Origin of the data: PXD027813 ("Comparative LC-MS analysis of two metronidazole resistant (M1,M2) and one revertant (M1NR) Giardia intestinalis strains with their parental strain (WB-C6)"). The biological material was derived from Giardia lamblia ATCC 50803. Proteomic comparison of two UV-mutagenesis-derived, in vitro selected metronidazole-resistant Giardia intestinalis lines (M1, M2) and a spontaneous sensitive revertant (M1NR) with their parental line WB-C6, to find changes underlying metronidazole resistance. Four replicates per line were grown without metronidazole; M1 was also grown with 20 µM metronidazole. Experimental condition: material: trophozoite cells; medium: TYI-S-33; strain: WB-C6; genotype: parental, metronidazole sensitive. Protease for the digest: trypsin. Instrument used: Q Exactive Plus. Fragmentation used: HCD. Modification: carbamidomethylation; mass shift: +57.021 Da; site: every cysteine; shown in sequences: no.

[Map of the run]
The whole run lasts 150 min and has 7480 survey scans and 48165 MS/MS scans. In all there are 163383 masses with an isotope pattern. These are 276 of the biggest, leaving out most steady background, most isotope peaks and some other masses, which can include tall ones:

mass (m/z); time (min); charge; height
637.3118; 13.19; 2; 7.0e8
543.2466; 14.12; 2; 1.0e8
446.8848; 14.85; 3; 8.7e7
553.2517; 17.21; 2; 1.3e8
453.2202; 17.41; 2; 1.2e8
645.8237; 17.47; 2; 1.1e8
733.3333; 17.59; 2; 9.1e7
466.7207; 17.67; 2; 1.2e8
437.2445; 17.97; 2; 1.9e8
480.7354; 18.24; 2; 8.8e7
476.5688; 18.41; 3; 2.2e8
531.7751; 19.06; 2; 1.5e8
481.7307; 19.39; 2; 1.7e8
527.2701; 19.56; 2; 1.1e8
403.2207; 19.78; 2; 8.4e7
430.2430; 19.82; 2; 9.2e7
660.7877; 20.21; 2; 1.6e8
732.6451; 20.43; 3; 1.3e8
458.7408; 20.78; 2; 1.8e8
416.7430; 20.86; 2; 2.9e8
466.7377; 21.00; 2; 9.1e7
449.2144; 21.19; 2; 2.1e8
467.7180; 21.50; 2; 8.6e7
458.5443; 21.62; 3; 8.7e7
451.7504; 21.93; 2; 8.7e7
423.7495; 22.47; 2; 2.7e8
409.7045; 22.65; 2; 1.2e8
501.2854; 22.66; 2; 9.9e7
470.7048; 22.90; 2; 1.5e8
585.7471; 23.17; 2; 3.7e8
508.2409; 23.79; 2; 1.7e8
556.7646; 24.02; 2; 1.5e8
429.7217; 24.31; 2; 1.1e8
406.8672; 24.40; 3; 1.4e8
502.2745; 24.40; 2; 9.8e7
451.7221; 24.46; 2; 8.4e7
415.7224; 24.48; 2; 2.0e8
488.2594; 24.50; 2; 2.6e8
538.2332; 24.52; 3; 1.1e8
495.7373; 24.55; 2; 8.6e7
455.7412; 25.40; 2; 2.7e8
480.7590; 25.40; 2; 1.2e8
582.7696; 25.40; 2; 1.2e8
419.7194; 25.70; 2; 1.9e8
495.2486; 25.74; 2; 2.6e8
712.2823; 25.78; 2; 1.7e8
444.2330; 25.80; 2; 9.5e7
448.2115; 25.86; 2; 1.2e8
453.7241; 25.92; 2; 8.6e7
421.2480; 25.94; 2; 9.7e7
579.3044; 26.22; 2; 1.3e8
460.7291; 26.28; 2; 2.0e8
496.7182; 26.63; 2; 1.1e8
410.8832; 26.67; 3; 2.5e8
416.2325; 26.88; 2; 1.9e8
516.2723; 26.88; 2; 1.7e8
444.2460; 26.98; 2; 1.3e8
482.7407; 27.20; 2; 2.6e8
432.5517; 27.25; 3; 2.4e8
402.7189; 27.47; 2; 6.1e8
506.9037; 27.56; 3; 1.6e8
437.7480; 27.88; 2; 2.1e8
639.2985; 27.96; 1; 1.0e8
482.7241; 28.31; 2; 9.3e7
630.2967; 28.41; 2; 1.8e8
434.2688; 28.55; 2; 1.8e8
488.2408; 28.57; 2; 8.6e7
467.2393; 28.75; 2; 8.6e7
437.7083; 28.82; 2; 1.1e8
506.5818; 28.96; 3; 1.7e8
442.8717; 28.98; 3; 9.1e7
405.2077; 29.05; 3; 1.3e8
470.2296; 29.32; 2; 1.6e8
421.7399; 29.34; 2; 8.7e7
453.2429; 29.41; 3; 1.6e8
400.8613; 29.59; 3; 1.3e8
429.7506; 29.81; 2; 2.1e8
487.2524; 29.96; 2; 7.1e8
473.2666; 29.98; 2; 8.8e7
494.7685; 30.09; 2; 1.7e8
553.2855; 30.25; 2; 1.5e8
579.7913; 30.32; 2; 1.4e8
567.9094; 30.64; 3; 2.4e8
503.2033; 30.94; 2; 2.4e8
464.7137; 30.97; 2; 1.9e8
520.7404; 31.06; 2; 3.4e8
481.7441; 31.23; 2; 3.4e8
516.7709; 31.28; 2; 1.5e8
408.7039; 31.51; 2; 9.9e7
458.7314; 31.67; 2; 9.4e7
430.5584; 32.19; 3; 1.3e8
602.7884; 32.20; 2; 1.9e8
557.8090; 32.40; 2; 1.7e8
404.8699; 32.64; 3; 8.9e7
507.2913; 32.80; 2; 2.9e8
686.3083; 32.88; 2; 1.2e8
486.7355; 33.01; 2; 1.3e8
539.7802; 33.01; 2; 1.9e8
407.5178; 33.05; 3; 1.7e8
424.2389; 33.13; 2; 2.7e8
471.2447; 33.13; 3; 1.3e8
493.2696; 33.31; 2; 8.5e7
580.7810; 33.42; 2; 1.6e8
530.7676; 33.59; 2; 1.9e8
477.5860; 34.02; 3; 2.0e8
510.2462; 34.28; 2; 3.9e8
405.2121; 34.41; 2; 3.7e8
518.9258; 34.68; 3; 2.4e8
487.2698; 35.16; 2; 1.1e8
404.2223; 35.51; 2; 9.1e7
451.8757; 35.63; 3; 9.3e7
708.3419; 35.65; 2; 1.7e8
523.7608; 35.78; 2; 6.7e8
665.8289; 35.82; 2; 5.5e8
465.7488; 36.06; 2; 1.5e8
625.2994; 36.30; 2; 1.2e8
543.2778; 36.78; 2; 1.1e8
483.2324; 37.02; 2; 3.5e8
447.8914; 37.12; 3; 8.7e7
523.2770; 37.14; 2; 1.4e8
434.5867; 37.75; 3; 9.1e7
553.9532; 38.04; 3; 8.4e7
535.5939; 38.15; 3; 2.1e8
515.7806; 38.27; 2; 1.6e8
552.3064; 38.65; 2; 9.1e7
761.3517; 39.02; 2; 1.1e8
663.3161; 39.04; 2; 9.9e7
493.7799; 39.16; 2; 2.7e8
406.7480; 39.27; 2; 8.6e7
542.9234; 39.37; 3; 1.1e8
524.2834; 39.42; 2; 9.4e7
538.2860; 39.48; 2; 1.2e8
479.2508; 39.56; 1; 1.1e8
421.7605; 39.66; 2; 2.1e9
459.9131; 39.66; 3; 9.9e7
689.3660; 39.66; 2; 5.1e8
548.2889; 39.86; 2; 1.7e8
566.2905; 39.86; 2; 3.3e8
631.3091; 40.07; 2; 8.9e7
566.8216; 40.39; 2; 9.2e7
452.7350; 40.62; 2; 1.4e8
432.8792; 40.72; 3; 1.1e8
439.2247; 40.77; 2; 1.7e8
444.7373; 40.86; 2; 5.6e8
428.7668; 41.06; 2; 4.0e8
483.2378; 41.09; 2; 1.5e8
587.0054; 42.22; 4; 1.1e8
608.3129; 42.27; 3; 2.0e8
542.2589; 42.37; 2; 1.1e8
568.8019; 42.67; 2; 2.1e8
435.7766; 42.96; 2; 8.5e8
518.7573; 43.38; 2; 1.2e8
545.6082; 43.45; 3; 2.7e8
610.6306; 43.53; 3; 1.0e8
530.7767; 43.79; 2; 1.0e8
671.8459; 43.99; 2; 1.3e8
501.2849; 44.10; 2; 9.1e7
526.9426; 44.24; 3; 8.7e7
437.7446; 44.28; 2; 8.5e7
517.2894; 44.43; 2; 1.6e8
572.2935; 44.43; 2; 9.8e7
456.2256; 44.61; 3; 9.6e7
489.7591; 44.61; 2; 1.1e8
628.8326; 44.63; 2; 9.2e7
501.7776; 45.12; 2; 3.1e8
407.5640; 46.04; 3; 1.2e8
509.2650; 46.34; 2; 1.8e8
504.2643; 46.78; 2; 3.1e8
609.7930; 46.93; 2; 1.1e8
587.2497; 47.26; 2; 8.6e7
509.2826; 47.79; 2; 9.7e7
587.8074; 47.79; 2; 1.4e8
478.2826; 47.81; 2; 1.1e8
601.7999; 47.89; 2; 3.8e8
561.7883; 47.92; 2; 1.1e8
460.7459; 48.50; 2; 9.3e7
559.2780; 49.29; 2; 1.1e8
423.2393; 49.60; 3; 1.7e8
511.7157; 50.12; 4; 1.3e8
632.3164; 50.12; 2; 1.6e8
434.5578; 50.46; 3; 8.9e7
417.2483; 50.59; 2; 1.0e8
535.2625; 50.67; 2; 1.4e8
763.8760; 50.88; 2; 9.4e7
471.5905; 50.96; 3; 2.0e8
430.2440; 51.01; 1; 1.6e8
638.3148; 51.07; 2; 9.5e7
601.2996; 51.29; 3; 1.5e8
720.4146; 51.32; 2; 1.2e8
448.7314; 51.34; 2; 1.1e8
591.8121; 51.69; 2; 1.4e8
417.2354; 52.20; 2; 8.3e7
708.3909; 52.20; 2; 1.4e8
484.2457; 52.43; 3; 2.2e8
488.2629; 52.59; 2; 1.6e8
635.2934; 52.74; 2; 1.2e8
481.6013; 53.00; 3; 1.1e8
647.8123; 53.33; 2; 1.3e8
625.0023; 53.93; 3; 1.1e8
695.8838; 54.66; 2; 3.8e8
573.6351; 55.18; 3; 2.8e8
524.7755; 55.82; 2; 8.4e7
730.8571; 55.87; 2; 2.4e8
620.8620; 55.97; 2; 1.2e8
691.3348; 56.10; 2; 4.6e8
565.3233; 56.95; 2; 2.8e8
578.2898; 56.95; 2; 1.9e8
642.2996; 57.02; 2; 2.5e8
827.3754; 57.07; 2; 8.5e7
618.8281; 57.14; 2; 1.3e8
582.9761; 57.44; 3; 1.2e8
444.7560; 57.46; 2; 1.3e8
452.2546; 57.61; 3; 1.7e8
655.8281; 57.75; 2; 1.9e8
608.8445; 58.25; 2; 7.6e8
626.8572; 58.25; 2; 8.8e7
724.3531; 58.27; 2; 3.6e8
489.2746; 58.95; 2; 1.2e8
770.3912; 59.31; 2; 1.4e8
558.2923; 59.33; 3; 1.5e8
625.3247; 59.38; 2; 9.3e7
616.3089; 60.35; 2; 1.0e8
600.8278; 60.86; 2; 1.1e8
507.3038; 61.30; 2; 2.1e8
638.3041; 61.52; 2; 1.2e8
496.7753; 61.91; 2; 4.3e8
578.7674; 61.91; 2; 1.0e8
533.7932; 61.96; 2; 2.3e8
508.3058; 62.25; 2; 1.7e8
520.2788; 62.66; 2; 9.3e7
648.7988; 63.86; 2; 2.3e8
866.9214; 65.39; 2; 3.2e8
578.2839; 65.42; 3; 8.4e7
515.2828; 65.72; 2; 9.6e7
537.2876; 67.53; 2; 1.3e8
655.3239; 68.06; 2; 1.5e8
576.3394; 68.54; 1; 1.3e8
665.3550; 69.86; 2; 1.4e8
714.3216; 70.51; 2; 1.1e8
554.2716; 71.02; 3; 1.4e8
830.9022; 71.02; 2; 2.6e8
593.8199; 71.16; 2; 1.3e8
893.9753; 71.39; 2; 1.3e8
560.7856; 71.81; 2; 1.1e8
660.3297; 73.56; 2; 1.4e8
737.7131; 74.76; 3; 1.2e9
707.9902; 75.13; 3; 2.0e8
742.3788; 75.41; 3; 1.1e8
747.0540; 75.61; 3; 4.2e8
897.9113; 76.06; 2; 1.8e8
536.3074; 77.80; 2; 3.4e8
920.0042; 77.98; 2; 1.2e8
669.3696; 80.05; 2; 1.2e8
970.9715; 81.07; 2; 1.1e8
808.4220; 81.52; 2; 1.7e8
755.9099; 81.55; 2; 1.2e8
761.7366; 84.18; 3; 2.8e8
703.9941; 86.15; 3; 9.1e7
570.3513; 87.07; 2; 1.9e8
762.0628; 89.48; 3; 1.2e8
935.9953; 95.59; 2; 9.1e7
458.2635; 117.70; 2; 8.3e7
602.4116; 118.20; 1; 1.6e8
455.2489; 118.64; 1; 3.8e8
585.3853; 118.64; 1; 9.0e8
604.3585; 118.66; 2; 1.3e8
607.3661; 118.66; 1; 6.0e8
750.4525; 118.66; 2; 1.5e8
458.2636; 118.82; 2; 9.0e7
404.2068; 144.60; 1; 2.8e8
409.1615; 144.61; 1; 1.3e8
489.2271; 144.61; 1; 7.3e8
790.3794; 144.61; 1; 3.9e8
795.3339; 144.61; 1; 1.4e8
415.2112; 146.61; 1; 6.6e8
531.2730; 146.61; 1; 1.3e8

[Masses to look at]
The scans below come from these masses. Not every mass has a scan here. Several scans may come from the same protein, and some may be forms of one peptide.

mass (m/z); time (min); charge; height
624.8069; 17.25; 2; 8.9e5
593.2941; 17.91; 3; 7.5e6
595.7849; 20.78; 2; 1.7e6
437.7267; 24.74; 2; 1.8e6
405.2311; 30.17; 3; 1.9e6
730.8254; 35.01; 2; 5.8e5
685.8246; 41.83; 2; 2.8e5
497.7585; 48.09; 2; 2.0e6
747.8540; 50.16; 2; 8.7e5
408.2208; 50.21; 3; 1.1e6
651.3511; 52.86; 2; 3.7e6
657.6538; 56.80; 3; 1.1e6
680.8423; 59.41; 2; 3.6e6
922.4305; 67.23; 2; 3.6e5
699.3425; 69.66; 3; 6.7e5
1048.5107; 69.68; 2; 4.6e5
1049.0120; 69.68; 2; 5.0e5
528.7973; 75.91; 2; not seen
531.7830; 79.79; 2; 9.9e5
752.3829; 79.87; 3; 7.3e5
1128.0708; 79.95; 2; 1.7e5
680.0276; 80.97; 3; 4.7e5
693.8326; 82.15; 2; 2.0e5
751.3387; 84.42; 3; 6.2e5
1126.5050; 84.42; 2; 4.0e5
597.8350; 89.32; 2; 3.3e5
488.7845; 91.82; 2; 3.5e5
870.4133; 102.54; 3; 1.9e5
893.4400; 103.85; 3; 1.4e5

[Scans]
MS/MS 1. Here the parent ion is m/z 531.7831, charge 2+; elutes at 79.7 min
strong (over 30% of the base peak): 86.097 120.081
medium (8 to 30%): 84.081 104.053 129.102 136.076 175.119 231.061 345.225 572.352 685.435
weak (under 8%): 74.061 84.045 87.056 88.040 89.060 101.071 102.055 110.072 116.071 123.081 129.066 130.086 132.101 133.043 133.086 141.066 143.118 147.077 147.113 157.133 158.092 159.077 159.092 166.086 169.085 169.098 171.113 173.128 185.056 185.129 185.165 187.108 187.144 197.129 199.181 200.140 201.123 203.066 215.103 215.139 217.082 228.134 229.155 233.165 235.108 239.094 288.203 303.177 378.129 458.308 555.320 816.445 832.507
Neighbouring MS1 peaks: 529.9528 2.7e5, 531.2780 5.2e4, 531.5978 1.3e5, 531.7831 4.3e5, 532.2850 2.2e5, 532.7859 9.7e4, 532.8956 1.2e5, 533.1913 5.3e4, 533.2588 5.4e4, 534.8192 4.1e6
Peak annotations:
L/I immonium 86.097
N immonium 87.056
a1 88.040
F immonium 120.081
internal-IG-CO 143.118
y1-NH3 158.092
internal-IG 171.113
y1 175.119
internal-IN-CO 200.140
a2 203.066
internal-IN 228.134
b2 231.061
y2 288.203
y3 345.225
b3 378.129
y4 458.308
y5-NH3 555.320
y5 572.352
y6 685.435
y7 832.507
Interpretation: DDFINIGLR
Reliability: 99%
Not ruled out: none found

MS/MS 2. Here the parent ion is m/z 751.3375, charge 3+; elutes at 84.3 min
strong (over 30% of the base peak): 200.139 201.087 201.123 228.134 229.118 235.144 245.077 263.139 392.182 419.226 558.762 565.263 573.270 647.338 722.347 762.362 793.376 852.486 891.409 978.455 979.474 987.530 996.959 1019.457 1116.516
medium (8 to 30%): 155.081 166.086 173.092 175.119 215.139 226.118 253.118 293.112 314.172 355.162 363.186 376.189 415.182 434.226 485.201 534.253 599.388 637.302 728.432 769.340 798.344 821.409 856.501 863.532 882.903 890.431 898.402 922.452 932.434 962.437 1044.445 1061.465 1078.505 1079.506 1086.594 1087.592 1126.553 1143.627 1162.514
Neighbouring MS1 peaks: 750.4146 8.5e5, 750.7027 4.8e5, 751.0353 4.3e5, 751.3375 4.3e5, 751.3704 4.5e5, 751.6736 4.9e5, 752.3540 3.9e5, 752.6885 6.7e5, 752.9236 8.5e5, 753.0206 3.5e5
Peak annotations:
y3-H2O++ 173.092
y3 363.186
y4 434.226
b5 485.201
y5 565.263
y14++ 762.362
y7 793.376
b8-H2O 798.344
y9 978.455
b10 1044.445
y10 1079.506
Interpretation: APNDSPFSLDETGQDIMATDK
Reliability: 90%
Not ruled out: none found

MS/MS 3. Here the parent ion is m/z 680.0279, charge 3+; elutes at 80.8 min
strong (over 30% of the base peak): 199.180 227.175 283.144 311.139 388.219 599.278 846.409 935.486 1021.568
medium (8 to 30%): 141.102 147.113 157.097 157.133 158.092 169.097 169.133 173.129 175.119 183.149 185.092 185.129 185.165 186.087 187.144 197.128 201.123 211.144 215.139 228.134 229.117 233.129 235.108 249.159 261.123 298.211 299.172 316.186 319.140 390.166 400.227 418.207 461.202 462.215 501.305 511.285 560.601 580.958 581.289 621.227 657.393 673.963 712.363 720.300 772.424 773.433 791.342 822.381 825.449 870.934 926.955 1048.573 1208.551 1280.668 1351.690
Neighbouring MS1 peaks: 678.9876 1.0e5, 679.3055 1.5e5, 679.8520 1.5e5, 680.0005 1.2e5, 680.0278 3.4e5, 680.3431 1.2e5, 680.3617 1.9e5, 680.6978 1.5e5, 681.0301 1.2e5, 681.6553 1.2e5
Peak annotations:
y1 147.113
a2 199.180
b2 227.175
b3 298.211
internal-PYE 390.166
internal-APYE 461.202
y4 462.215
y9++ 511.285
y15+++ 580.958
y15+++ iso1 581.289
y5 599.278
y6 712.363
internal-PYEACV 720.300
y7 825.449
y15++ 870.934
y9 1021.568
y11 1280.668
Interpretation: LLAPYEACVPVLLHGEEK
Reliability: 99%
Not ruled out: none found

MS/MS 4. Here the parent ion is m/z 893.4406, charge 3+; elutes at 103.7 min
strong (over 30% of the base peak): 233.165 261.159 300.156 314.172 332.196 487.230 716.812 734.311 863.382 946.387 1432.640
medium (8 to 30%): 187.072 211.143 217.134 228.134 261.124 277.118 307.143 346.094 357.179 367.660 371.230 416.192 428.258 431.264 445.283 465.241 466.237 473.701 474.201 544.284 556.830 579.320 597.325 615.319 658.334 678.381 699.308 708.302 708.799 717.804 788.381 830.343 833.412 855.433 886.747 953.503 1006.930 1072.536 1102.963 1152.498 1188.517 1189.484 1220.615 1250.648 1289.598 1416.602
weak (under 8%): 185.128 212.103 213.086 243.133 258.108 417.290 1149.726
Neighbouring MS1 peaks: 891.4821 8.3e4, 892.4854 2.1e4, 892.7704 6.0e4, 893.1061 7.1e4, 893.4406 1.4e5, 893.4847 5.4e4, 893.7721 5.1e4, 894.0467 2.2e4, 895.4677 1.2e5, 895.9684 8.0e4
Peak annotations:
internal-IA 185.128
internal-LP 211.143
internal-PD 213.086
a2 233.165
b2 261.159
y2 307.143
b3 332.196
y6++ 367.660
internal-ALVS 371.230
internal-PFGN 416.192
b4 445.283
y8++ 473.701
y8++ iso1 474.201
internal-PFGNA 487.230
y13-NH3++ 708.302
y13-NH3++ iso1 708.799
y13++ 716.812
y6 734.311
y8 946.387
y11 1188.517
y13 1432.640
Interpretation: FIALVSDSIQGLPFGNAPDPSENCK via the M+2 peak
Reliability: 90%
Not ruled out: none found

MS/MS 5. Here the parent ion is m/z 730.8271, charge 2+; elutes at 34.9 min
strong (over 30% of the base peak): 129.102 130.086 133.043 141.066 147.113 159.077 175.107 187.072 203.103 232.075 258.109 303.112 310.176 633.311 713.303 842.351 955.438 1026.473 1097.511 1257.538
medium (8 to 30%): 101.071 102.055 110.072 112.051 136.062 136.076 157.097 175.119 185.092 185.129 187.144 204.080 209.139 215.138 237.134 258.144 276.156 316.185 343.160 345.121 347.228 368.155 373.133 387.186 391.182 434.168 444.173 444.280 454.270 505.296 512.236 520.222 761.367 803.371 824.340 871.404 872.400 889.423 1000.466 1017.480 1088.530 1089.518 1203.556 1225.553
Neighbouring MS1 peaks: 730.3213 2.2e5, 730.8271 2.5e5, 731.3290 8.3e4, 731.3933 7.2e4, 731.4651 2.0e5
Peak annotations:
Q immonium 101.071
E immonium 102.055
y1-H2O 129.102
y1-NH3 130.086
y1 147.113
a2 159.077
b2 187.072
b3 258.109
y2-H2O 258.144
y2 276.156
b4 373.133
y3 391.182
b5 444.173
y4 520.222
y5 633.311
y6 761.367
y7-H2O 871.404
y7-NH3 872.400
y7 889.423
y8-NH3 1000.466
y8 1017.480
y9 1088.530
y10 1203.556
Interpretation: GEADAQQQLEDEK
Reliability: 65%
Not ruled out: GEADAQQQIEDEK 30%

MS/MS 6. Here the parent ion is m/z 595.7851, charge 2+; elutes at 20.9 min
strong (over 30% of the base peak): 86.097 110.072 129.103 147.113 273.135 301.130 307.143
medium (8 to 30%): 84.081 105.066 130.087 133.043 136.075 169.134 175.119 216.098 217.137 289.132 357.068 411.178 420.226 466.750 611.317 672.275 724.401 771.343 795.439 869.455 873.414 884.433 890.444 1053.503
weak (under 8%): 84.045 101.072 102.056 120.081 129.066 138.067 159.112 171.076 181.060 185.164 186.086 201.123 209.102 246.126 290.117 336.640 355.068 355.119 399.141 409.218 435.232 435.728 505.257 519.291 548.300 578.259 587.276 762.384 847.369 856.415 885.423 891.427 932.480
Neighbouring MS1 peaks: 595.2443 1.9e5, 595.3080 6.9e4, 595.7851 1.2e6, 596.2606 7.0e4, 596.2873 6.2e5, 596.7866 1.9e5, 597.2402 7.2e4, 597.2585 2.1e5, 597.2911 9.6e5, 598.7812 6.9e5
Peak annotations:
E-H2O immonium 84.045
K-NH3 immonium 84.081
L/I immonium 86.097
Q immonium 101.072
E immonium 102.056
H immonium 110.072
y1-H2O 129.103
y1-NH3 130.087
C(cam) immonium 133.043
Y immonium 136.075
y1 147.113
a2 273.135
y2-H2O 289.132
y2-NH3 290.117
b2 301.130
y2 307.143
b5++ 336.640
b3-H2O 411.178
y3 420.226
y4 519.291
precursor-NH3++ 587.276
b5 672.275
y6 762.384
b6 771.343
y7-NH3 873.414
b7 884.433
y7 890.444
y8 1053.503
Interpretation: HYQNEVLCK
Reliability: 99%
Not ruled out: none found

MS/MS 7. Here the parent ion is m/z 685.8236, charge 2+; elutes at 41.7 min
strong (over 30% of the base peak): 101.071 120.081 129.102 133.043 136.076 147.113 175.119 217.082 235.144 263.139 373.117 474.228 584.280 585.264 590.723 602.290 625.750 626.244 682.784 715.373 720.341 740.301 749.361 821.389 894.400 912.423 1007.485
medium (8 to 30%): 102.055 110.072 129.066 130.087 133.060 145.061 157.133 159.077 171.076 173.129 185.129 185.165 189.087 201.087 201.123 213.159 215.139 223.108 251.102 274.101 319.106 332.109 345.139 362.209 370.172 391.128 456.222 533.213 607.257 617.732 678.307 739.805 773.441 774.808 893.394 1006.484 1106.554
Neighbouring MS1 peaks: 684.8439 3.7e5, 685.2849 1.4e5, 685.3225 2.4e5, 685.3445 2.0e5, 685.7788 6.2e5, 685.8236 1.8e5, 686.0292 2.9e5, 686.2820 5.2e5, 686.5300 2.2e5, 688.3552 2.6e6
Peak annotations:
Q immonium 101.071
E immonium 102.055
y1-H2O 129.102
y1-NH3 130.087
Y immonium 136.076
b2 145.061
y1 147.113
b3 274.101
b4 345.139
y7 749.361
y8 912.423
Interpretation: SGEALYSAQMANK via the M+1 peak
Reliability: 75%
Not ruled out: other 25%

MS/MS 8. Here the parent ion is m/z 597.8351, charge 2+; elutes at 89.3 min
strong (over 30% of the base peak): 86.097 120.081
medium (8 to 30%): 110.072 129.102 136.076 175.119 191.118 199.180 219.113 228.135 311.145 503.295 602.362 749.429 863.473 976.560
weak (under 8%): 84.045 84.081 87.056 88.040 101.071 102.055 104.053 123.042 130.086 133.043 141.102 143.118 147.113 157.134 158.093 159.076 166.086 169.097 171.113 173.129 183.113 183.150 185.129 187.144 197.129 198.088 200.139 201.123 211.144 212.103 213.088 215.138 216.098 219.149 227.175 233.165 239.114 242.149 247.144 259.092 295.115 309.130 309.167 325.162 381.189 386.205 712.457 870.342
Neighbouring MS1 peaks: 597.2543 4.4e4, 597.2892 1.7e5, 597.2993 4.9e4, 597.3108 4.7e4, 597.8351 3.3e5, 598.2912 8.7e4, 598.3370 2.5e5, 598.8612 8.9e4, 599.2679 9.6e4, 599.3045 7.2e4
Peak annotations:
L/I immonium 86.097
N immonium 87.056
F immonium 120.081
y1-NH3 158.093
internal-VT-CO 173.129
y1 175.119
internal-VT-H2O 183.113
a2 191.118
internal-TN-H2O 198.088
internal-LN-CO 200.139
internal-VT 201.123
internal-TN 216.098
b2 219.113
internal-FV-CO 219.149
internal-LN 228.135
internal-FV 247.144
y4 503.295
y5 602.362
y6 749.429
y7 863.473
y8 976.560
Interpretation: AFLNFVTNLR
Reliability: 99%
Not ruled out: none found

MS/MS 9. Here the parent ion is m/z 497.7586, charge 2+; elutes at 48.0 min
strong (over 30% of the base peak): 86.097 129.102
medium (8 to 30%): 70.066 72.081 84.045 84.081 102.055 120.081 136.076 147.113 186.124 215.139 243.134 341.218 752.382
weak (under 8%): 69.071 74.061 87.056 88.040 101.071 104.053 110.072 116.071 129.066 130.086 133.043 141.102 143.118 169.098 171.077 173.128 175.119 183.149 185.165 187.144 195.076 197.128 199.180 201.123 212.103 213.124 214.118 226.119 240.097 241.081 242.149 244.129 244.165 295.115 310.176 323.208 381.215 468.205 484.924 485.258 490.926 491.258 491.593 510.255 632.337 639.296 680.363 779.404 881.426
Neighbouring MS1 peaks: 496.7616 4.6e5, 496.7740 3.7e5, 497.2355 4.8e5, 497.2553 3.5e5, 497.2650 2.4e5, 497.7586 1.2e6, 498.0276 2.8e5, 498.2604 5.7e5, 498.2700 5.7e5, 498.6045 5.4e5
Peak annotations:
E-H2O immonium 84.045
K-NH3 immonium 84.081
L/I immonium 86.097
E immonium 102.055
y1-H2O 129.102
y1-NH3 130.086
Y immonium 136.076
y1 147.113
a2 215.139
b2 243.134
y2 310.176
y3 381.215
b4 485.258
y4 510.255
y5 639.296
y6 752.382
y7 881.426
Interpretation: LELEEAYK
Reliability: 99%
Not ruled out: none found

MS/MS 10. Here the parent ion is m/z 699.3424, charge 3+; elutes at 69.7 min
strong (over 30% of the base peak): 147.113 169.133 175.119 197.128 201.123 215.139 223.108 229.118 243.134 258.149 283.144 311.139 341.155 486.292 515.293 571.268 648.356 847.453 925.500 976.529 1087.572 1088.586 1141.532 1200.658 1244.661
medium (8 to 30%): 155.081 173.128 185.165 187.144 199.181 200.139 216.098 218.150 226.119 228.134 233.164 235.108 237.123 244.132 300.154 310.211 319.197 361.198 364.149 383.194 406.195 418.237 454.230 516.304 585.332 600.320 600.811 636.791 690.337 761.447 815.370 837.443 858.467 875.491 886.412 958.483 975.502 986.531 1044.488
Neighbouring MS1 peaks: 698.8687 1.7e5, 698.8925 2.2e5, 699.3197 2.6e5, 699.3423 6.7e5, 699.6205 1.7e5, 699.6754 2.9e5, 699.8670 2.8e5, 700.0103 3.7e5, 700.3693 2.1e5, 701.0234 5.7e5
Peak annotations:
y1 147.113
y2-H2O 200.139
y2-NH3 201.123
y2 218.150
a2 223.108
y3 319.197
y6 648.356
y7 761.447
y8 875.491
y9 976.529
Interpretation: SYGNTTDGPGGITNISEITAK
Reliability: 90%
Not ruled out: none found

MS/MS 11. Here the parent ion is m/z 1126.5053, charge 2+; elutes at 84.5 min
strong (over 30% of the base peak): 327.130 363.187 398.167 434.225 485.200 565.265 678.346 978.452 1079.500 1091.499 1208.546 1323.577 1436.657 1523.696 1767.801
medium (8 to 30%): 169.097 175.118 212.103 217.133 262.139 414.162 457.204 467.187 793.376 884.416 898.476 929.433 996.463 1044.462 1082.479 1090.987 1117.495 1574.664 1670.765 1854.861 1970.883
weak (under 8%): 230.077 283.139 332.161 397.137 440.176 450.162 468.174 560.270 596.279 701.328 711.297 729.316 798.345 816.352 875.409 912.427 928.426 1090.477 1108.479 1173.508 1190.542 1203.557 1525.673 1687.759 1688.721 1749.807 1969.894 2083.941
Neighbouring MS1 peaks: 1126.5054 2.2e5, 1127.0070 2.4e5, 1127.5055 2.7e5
Same neutral mass as scan 2, in a different charge state and at about the same time. Recurring here: that scan's b5, b10, y3, y4, y5, y7, y9 and y10.
Peak annotations:
b2 169.097
internal-PN 212.103
internal-ND 230.077
y2 262.139
b3 283.139
internal-PND 327.130
internal-SPF 332.161
y3 363.187
b4 398.167
internal-PNDS 414.162
y4 434.225
a5 457.204
b5-H2O 467.187
b5-NH3 468.174
b5 485.200
internal-PFSLD 560.270
y5 565.265
y6 678.346
a7 701.328
b7 729.316
y7 793.376
b8-H2O 798.345
b8 816.352
y16-H2O++ 875.409
y16++ 884.416
b9 929.433
y9 978.452
b10 1044.462
y10 1079.500
y20-NH3++ 1082.479
y20++ 1090.987
precursor-H2O++ 1117.495
b11 1173.508
y11-H2O 1190.542
y11 1208.546
y12 1323.577
y13 1436.657
y14 1523.696
b15 1574.664
y15 1670.765
b16 1687.759
y16-H2O 1749.807
y16 1767.801
y17 1854.861
y18 1969.894
y18 iso1 1970.883
y19 2083.941
Interpretation: APNDSPFSLDETGQDIMATDK
Reliability: 99%
Not ruled out: none found

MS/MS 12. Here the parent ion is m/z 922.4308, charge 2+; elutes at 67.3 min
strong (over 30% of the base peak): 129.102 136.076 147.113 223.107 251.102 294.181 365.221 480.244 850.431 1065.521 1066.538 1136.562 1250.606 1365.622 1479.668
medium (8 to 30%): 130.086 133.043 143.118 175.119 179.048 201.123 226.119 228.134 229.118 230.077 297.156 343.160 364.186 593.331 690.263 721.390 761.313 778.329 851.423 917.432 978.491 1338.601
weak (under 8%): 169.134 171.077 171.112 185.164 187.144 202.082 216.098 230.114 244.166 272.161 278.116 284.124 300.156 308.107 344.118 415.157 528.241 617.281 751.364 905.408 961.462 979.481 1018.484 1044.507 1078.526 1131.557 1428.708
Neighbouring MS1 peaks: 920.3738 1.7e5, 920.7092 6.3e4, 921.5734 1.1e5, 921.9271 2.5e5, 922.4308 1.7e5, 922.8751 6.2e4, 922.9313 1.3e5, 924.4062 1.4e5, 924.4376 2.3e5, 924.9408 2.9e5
Peak annotations:
y1-H2O 129.102
y1-NH3 130.086
Y immonium 136.076
y1 147.113
internal-ID-CO 201.123
internal-ND-CO 202.082
internal-SQ 216.098
a2 223.107
internal-LN 228.134
internal-ID 229.118
internal-ND 230.077
b2 251.102
y2 294.181
internal-IDA 300.156
internal-LND 343.160
internal-NDN 344.118
b3 364.186
y3 365.221
internal-NDNA 415.157
y4 480.244
y5 593.331
y11-NH3++ 617.281
b6-NH3 690.263
y6 721.390
b7-NH3 761.313
b7 778.329
y7 850.431
y8-NH3 961.462
y8 978.491
y9 1065.521
y10 1136.562
y11 1250.606
y12 1365.622
y13 1479.668
Interpretation: SYLNDNASQEQIDAFK via the M+1 peak
Reliability: 99%
Not ruled out: none found

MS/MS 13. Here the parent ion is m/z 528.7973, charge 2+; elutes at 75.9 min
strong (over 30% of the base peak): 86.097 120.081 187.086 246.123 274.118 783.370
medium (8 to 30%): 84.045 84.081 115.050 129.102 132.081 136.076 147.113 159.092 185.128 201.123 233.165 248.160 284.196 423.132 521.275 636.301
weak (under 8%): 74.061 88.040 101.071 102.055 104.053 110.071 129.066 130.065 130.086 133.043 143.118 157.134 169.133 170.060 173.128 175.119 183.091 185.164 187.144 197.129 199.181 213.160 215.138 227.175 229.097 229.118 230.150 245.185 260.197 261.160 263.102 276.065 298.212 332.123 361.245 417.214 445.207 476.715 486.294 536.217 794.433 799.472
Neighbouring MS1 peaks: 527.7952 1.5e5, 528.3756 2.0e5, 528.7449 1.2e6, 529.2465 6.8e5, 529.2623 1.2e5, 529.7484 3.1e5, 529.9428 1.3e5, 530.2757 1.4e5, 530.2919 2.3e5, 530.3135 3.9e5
Peak annotations: none
Interpretation: not identified

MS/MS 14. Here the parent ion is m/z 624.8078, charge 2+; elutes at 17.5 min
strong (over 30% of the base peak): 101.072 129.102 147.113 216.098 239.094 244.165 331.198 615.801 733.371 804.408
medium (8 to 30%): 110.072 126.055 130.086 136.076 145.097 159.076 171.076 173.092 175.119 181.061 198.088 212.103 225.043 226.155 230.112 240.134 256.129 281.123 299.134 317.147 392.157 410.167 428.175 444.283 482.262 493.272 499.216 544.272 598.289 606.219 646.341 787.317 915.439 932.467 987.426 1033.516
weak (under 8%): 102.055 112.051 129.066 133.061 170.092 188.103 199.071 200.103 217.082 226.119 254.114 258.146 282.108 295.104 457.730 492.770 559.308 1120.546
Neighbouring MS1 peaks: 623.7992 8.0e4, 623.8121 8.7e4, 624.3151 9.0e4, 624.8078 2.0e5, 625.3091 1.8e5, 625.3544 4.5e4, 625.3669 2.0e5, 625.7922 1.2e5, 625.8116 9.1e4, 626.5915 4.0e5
Peak annotations:
a1 101.072
y1-H2O 129.102
y1-NH3 130.086
y1 147.113
internal-AS 159.076
a2 188.103
b2-H2O 198.088
b2-NH3 199.071
internal-QA 200.103
internal-TQ-H2O 212.103
b2 216.098
y2-H2O 226.155
internal-TQ 230.112
y2 244.165
b3-H2O 299.134
b3 317.147
y3 331.198
b4-NH3 428.175
y4 444.283
y9-H2O++ 457.730
b5-NH3 499.216
y5 559.308
precursor-H2O++ 615.801
y6 646.341
y7 733.371
b8-H2O 787.317
y8 804.408
y9-NH3 915.439
y9 932.467
b10-H2O 987.426
y10 1033.516
y11 1120.546
Interpretation: QSTQASSDISPK
Reliability: 99%
Not ruled out: none found

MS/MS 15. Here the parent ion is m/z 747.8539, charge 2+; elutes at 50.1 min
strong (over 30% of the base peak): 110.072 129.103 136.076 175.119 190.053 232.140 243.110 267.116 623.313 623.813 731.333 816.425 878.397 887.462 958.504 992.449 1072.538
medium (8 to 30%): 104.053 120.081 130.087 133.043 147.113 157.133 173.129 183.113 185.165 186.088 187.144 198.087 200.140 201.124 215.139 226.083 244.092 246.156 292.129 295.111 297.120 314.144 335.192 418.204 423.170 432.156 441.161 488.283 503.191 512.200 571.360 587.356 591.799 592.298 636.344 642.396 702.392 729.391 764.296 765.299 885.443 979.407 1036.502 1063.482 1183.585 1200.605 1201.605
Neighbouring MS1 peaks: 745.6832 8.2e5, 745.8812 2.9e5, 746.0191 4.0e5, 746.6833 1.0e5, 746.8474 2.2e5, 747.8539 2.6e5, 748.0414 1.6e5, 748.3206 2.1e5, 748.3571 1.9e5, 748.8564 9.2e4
Peak annotations:
M immonium 104.053
Y immonium 136.076
y1 175.119
y2 246.156
a2 267.116
b2 295.111
internal-QNA 314.144
b3 423.170
y4 488.283
y5 587.356
y11-H2O++ 591.799
y11-NH3++ 592.298
y7 816.425
y8 887.462
y9 958.504
y10 1072.538
y11-NH3 1183.585
y11 1200.605
y11 iso1 1201.605
Interpretation: MYQNAANDVELAR
Reliability: 99%
Not ruled out: none found

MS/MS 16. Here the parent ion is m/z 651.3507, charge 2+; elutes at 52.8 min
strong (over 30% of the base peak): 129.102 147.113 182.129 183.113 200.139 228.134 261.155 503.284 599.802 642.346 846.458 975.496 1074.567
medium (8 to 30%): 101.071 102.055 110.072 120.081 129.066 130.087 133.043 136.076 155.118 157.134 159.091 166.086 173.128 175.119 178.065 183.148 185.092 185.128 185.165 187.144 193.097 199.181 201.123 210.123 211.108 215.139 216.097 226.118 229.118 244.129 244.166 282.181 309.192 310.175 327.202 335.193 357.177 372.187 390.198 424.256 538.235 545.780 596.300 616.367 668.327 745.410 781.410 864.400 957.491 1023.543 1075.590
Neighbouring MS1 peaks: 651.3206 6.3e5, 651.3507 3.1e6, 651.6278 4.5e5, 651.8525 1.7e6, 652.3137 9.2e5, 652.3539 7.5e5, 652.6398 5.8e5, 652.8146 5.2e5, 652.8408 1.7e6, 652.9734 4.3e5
Peak annotations:
a1 101.071
E immonium 102.055
y1-H2O 129.102
y1-NH3 130.087
y1 147.113
a2 200.139
internal-VE-CO 201.123
b2-H2O 210.123
b2-NH3 211.108
b2 228.134
internal-VE 229.118
y2-NH3 244.129
y2 261.155
b3-H2O 309.192
b3-NH3 310.175
b3 327.202
internal-LEN 357.177
y3-H2O 372.187
y3 390.198
y4 503.284
y5 616.367
precursor-H2O++ 642.346
b6-H2O 668.327
y6 745.410
b7-H2O 781.410
y7 846.458
y8-H2O 957.491
y8 975.496
b9-H2O 1023.543
y9 1074.567
Interpretation: QVVETEILENK
Reliability: 99%
Not ruled out: none found

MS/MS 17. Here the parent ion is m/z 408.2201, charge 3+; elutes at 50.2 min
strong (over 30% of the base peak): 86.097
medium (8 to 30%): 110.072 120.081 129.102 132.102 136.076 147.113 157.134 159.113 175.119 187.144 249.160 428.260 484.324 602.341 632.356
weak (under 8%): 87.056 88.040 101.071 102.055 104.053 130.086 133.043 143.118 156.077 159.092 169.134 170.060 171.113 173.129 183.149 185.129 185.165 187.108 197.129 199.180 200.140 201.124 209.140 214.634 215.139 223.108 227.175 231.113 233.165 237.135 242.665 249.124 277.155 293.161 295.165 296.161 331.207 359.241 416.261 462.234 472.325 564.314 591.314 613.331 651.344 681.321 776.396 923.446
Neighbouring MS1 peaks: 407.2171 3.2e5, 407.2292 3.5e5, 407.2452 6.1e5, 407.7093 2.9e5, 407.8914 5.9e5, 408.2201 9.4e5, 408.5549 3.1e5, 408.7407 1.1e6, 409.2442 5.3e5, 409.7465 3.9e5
Peak annotations:
L/I immonium 86.097
E immonium 102.055
H immonium 110.072
F immonium 120.081
y1-H2O 129.102
y1-NH3 130.086
Y immonium 136.076
y1 147.113
a2 159.113
b2 187.108
y7++ 462.234
y5 613.331
y6 776.396
Interpretation: SVIFYHELSK
Reliability: 99%
Not ruled out: none found

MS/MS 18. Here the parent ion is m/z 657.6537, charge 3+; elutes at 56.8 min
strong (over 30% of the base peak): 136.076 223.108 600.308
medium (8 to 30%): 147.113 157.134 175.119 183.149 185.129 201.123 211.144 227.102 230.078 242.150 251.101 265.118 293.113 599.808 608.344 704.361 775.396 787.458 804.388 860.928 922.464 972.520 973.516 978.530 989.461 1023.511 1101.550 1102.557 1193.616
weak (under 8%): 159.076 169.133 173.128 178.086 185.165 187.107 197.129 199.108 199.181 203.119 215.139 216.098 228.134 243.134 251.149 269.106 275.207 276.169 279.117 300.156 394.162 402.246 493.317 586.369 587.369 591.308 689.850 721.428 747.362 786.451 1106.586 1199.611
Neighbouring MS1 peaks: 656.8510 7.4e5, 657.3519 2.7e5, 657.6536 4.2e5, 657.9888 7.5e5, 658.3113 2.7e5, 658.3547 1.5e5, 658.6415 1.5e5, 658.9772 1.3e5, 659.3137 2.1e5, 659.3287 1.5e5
Peak annotations:
Y immonium 136.076
y1 147.113
a2 223.108
b2 251.101
y2 275.207
internal-IDA 300.156
y4 493.317
y5-NH3 591.308
y5 608.344
y12++ 689.850
y6 721.428
y13++ 747.362
y14++ 804.388
y15++ 860.928
y8 978.530
y9 1106.586
y10 1193.616
Interpretation: SYLNDNASQEQIDAFKK
Reliability: 99%
Not ruled out: none found
Apparently also in the isolation window: LPEGEEAAILNR (2+, m/z 656.35): y1 175.119, b2 211.144, y3 402.246, y5 586.369, y7 786.451, y10 1101.550

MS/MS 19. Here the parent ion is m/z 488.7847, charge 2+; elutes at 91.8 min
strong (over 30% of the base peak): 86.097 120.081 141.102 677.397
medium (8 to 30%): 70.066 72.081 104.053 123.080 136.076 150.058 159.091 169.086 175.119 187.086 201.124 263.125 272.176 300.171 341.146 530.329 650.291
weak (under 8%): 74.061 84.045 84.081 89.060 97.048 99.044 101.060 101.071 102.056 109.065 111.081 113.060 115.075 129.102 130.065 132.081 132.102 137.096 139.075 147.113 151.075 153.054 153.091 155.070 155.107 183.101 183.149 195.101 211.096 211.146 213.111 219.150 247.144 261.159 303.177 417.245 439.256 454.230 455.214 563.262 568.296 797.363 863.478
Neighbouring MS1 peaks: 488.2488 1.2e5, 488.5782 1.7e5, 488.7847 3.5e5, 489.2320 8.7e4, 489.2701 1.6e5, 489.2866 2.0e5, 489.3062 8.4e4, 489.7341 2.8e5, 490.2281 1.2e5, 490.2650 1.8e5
Peak annotations:
E-H2O immonium 84.045
L/I immonium 86.097
E immonium 102.056
F immonium 120.081
W immonium 159.091
y1 175.119
internal-FL 261.159
a2 272.176
b2 300.171
y3 417.245
y4 530.329
y5 677.397
y6 863.478
Interpretation: LWFLIER
Reliability: 99%
Not ruled out: none found

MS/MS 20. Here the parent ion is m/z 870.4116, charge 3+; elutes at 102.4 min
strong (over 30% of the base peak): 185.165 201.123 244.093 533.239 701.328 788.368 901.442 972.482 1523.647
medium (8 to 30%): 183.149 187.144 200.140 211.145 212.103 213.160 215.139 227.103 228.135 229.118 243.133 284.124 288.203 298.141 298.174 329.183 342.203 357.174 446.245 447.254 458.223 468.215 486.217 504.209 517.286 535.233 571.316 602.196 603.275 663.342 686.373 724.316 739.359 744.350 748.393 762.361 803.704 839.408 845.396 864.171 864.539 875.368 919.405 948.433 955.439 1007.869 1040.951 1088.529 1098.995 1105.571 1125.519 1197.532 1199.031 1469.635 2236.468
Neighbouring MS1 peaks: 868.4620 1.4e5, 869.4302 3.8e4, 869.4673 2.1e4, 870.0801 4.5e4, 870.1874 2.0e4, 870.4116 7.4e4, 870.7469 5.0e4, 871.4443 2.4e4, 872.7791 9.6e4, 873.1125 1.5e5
Peak annotations: none
Interpretation: none found

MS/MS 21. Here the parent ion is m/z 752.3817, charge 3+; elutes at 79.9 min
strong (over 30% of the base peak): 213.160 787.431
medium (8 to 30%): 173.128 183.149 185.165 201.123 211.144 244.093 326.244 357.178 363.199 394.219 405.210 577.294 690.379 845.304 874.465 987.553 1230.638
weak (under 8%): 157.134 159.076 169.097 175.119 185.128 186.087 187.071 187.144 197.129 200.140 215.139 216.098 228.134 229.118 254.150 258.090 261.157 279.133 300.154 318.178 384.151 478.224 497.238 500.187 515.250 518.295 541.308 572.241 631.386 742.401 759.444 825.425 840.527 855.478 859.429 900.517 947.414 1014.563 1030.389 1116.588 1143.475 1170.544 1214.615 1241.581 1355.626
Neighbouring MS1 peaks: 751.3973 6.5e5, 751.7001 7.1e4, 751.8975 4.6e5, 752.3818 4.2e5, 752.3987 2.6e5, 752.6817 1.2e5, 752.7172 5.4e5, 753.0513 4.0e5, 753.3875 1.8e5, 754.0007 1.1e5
Peak annotations:
internal-DA-CO 159.076
y1 175.119
internal-LP-CO 183.149
a2 185.165
internal-AN 186.087
internal-DA 187.071
internal-NL-CO 200.140
internal-LP 211.144
b2 213.160
internal-NL 228.134
internal-PC 258.090
b3 326.244
y3 363.199
y7++ 394.219
y4 478.224
y5 577.294
y6 690.379
y7 787.431
b7 825.425
y8 900.517
y9 1014.563
b10 1170.544
b11 1241.581
b12 1355.626
Interpretation: VLLPCNQTEDANLPLVDSTR
Reliability: 99%
Not ruled out: none found

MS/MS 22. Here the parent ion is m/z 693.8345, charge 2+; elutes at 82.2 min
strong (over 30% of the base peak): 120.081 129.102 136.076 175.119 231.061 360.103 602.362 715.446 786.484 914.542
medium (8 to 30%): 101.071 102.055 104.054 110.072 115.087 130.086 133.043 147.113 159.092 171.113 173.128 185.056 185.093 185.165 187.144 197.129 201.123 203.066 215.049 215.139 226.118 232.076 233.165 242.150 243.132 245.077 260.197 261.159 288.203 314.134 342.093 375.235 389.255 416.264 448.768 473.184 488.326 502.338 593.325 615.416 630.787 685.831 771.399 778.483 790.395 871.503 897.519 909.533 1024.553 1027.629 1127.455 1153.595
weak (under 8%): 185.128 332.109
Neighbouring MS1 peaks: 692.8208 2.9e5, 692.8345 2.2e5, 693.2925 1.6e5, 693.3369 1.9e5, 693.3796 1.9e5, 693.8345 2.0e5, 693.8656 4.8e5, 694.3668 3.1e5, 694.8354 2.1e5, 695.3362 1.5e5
Peak annotations:
E immonium 102.055
M immonium 104.054
C(cam) immonium 133.043
Y immonium 136.076
y1 175.119
b2 232.076
y2 288.203
y3 389.255
y4 502.338
y5 615.416
y6 778.483
y7 909.533
y8 1024.553
y9 1153.595
Interpretation: ACEDMYLLTLR via the M+2 peak
Reliability: 99%
Not ruled out: none found

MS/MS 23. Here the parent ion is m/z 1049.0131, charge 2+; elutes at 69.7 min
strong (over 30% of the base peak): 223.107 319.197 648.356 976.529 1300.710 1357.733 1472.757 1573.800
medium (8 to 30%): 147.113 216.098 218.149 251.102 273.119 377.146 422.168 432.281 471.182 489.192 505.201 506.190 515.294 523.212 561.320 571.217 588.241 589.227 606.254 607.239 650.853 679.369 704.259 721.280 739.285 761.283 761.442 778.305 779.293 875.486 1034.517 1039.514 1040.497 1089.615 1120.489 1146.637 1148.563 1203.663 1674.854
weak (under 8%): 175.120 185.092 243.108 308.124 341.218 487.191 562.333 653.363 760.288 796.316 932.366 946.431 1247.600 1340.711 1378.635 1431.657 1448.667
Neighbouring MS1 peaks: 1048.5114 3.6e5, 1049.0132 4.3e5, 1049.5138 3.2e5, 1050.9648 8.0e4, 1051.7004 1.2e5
Peak annotations:
y1 147.113
internal-NT 216.098
y2 218.149
a2 223.107
b2 251.102
internal-GNT 273.119
b3 308.124
y3 319.197
b4 422.168
y4 432.281
b5-H2O 505.201
b5-NH3 506.190
b5 523.212
y5 561.320
b6-H2O 606.254
b6-NH3 607.239
y6 648.356
y13++ 650.853
y14++ 679.369
b7-H2O 721.280
b7 739.285
y7 761.442
b8-H2O 778.305
b8 796.316
y8 875.486
b10-H2O 932.366
y9 976.529
precursor-H2O++ 1039.514
y10 1089.615
b12 1120.489
y11 1146.637
y12 1203.663
y13 1300.710
y14-NH3 1340.711
y14 1357.733
b15 1448.667
y15 1472.757
y16 1573.800
y17 1674.854
Interpretation: SYGNTTDGPGGITNISEITAK via the M+1 peak
Reliability: 99%
Not ruled out: none found

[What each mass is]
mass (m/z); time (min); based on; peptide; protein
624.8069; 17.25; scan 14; QSTQASSDISPK; Uncharacterized protein (A8BZ88)
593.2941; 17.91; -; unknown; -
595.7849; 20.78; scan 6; HYQNEVLCK; Serine/threonine-protein phosphatase 2A activator (A8BP59)
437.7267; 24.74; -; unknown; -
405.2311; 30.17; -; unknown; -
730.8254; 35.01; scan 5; GEADAQQQLEDEK (I or L uncertain); Uncharacterized protein (A8BMR5)
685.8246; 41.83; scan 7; SGEALYSAQMANK via the M+1 peak (uncertain); Uncharacterized protein (A8BMR5), if the peptide is right
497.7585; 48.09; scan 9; LELEEAYK; Uncharacterized protein (A8BMR5)
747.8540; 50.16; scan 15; MYQNAANDVELAR; Uncharacterized protein (A8BMR5)
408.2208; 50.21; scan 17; SVIFYHELSK; Uncharacterized protein (A8BZ88)
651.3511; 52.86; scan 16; QVVETEILENK; Uncharacterized protein (A8BMR5)
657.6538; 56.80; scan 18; SYLNDNASQEQIDAFKK; Uncharacterized protein (A8BZ88)
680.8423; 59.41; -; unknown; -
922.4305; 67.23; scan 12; SYLNDNASQEQIDAFK via the M+1 peak; Uncharacterized protein (A8BZ88)
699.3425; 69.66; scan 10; SYGNTTDGPGGITNISEITAK; Uncharacterized protein (A8BMR5)
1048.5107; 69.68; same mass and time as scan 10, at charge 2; SYGNTTDGPGGITNISEITAK; Uncharacterized protein (A8BMR5)
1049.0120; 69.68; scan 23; SYGNTTDGPGGITNISEITAK via the M+1 peak; Uncharacterized protein (A8BMR5)
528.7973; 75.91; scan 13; unknown; -
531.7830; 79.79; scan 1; DDFINIGLR; Serine/threonine-protein phosphatase 2A activator (A8BP59)
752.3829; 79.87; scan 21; VLLPCNQTEDANLPLVDSTR; Uncharacterized protein (A8BZ88)
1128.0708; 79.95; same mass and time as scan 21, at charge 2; VLLPCNQTEDANLPLVDSTR; Uncharacterized protein (A8BZ88)
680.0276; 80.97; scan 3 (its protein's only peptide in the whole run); LLAPYEACVPVLLHGEEK; Ankyrin repeat protein 1 (A8BA65) (rests on one peptide)
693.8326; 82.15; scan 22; ACEDMYLLTLR via the M+2 peak; Uncharacterized protein (A8BZ88)
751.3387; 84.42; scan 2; APNDSPFSLDETGQDIMATDK; Uncharacterized protein (A8BMR5)
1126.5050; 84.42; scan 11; APNDSPFSLDETGQDIMATDK; Uncharacterized protein (A8BMR5)
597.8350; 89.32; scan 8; AFLNFVTNLR; Uncharacterized protein (A8BZ88)
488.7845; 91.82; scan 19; LWFLIER; Uncharacterized protein (A8BZ88)
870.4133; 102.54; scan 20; unknown; -
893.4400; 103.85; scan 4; FIALVSDSIQGLPFGNAPDPSENCK via the M+2 peak; Serine/threonine-protein phosphatase 2A activator (A8BP59)

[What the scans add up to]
- Scans 1, 4 and 6: 3 peptides of Serine/threonine-protein phosphatase 2A activator (GL50803_0010612, A8BP59). These scans cover residues 40-64, 165-173 and 284-292 of its 308 residues.
- Scans 2, 5, 9, 10, 11, 15, 16 and 23: 6 peptides of Uncharacterized protein (GL50803_0016367, A8BMR5). These scans cover residues 5-17, 72-92, 182-189, 260-272, 292-302 and 346-366 of its 546 residues. Scan 7 may belong here too.
- Scans 8, 12, 14, 17, 18, 19, 21 and 22: 8 peptides of Uncharacterized protein (GL50803_0016312, A8BZ88). These scans cover residues 16-27, 313-323, 523-542, 549-565, 806-815, 844-853 and 872-878 of its 983 residues.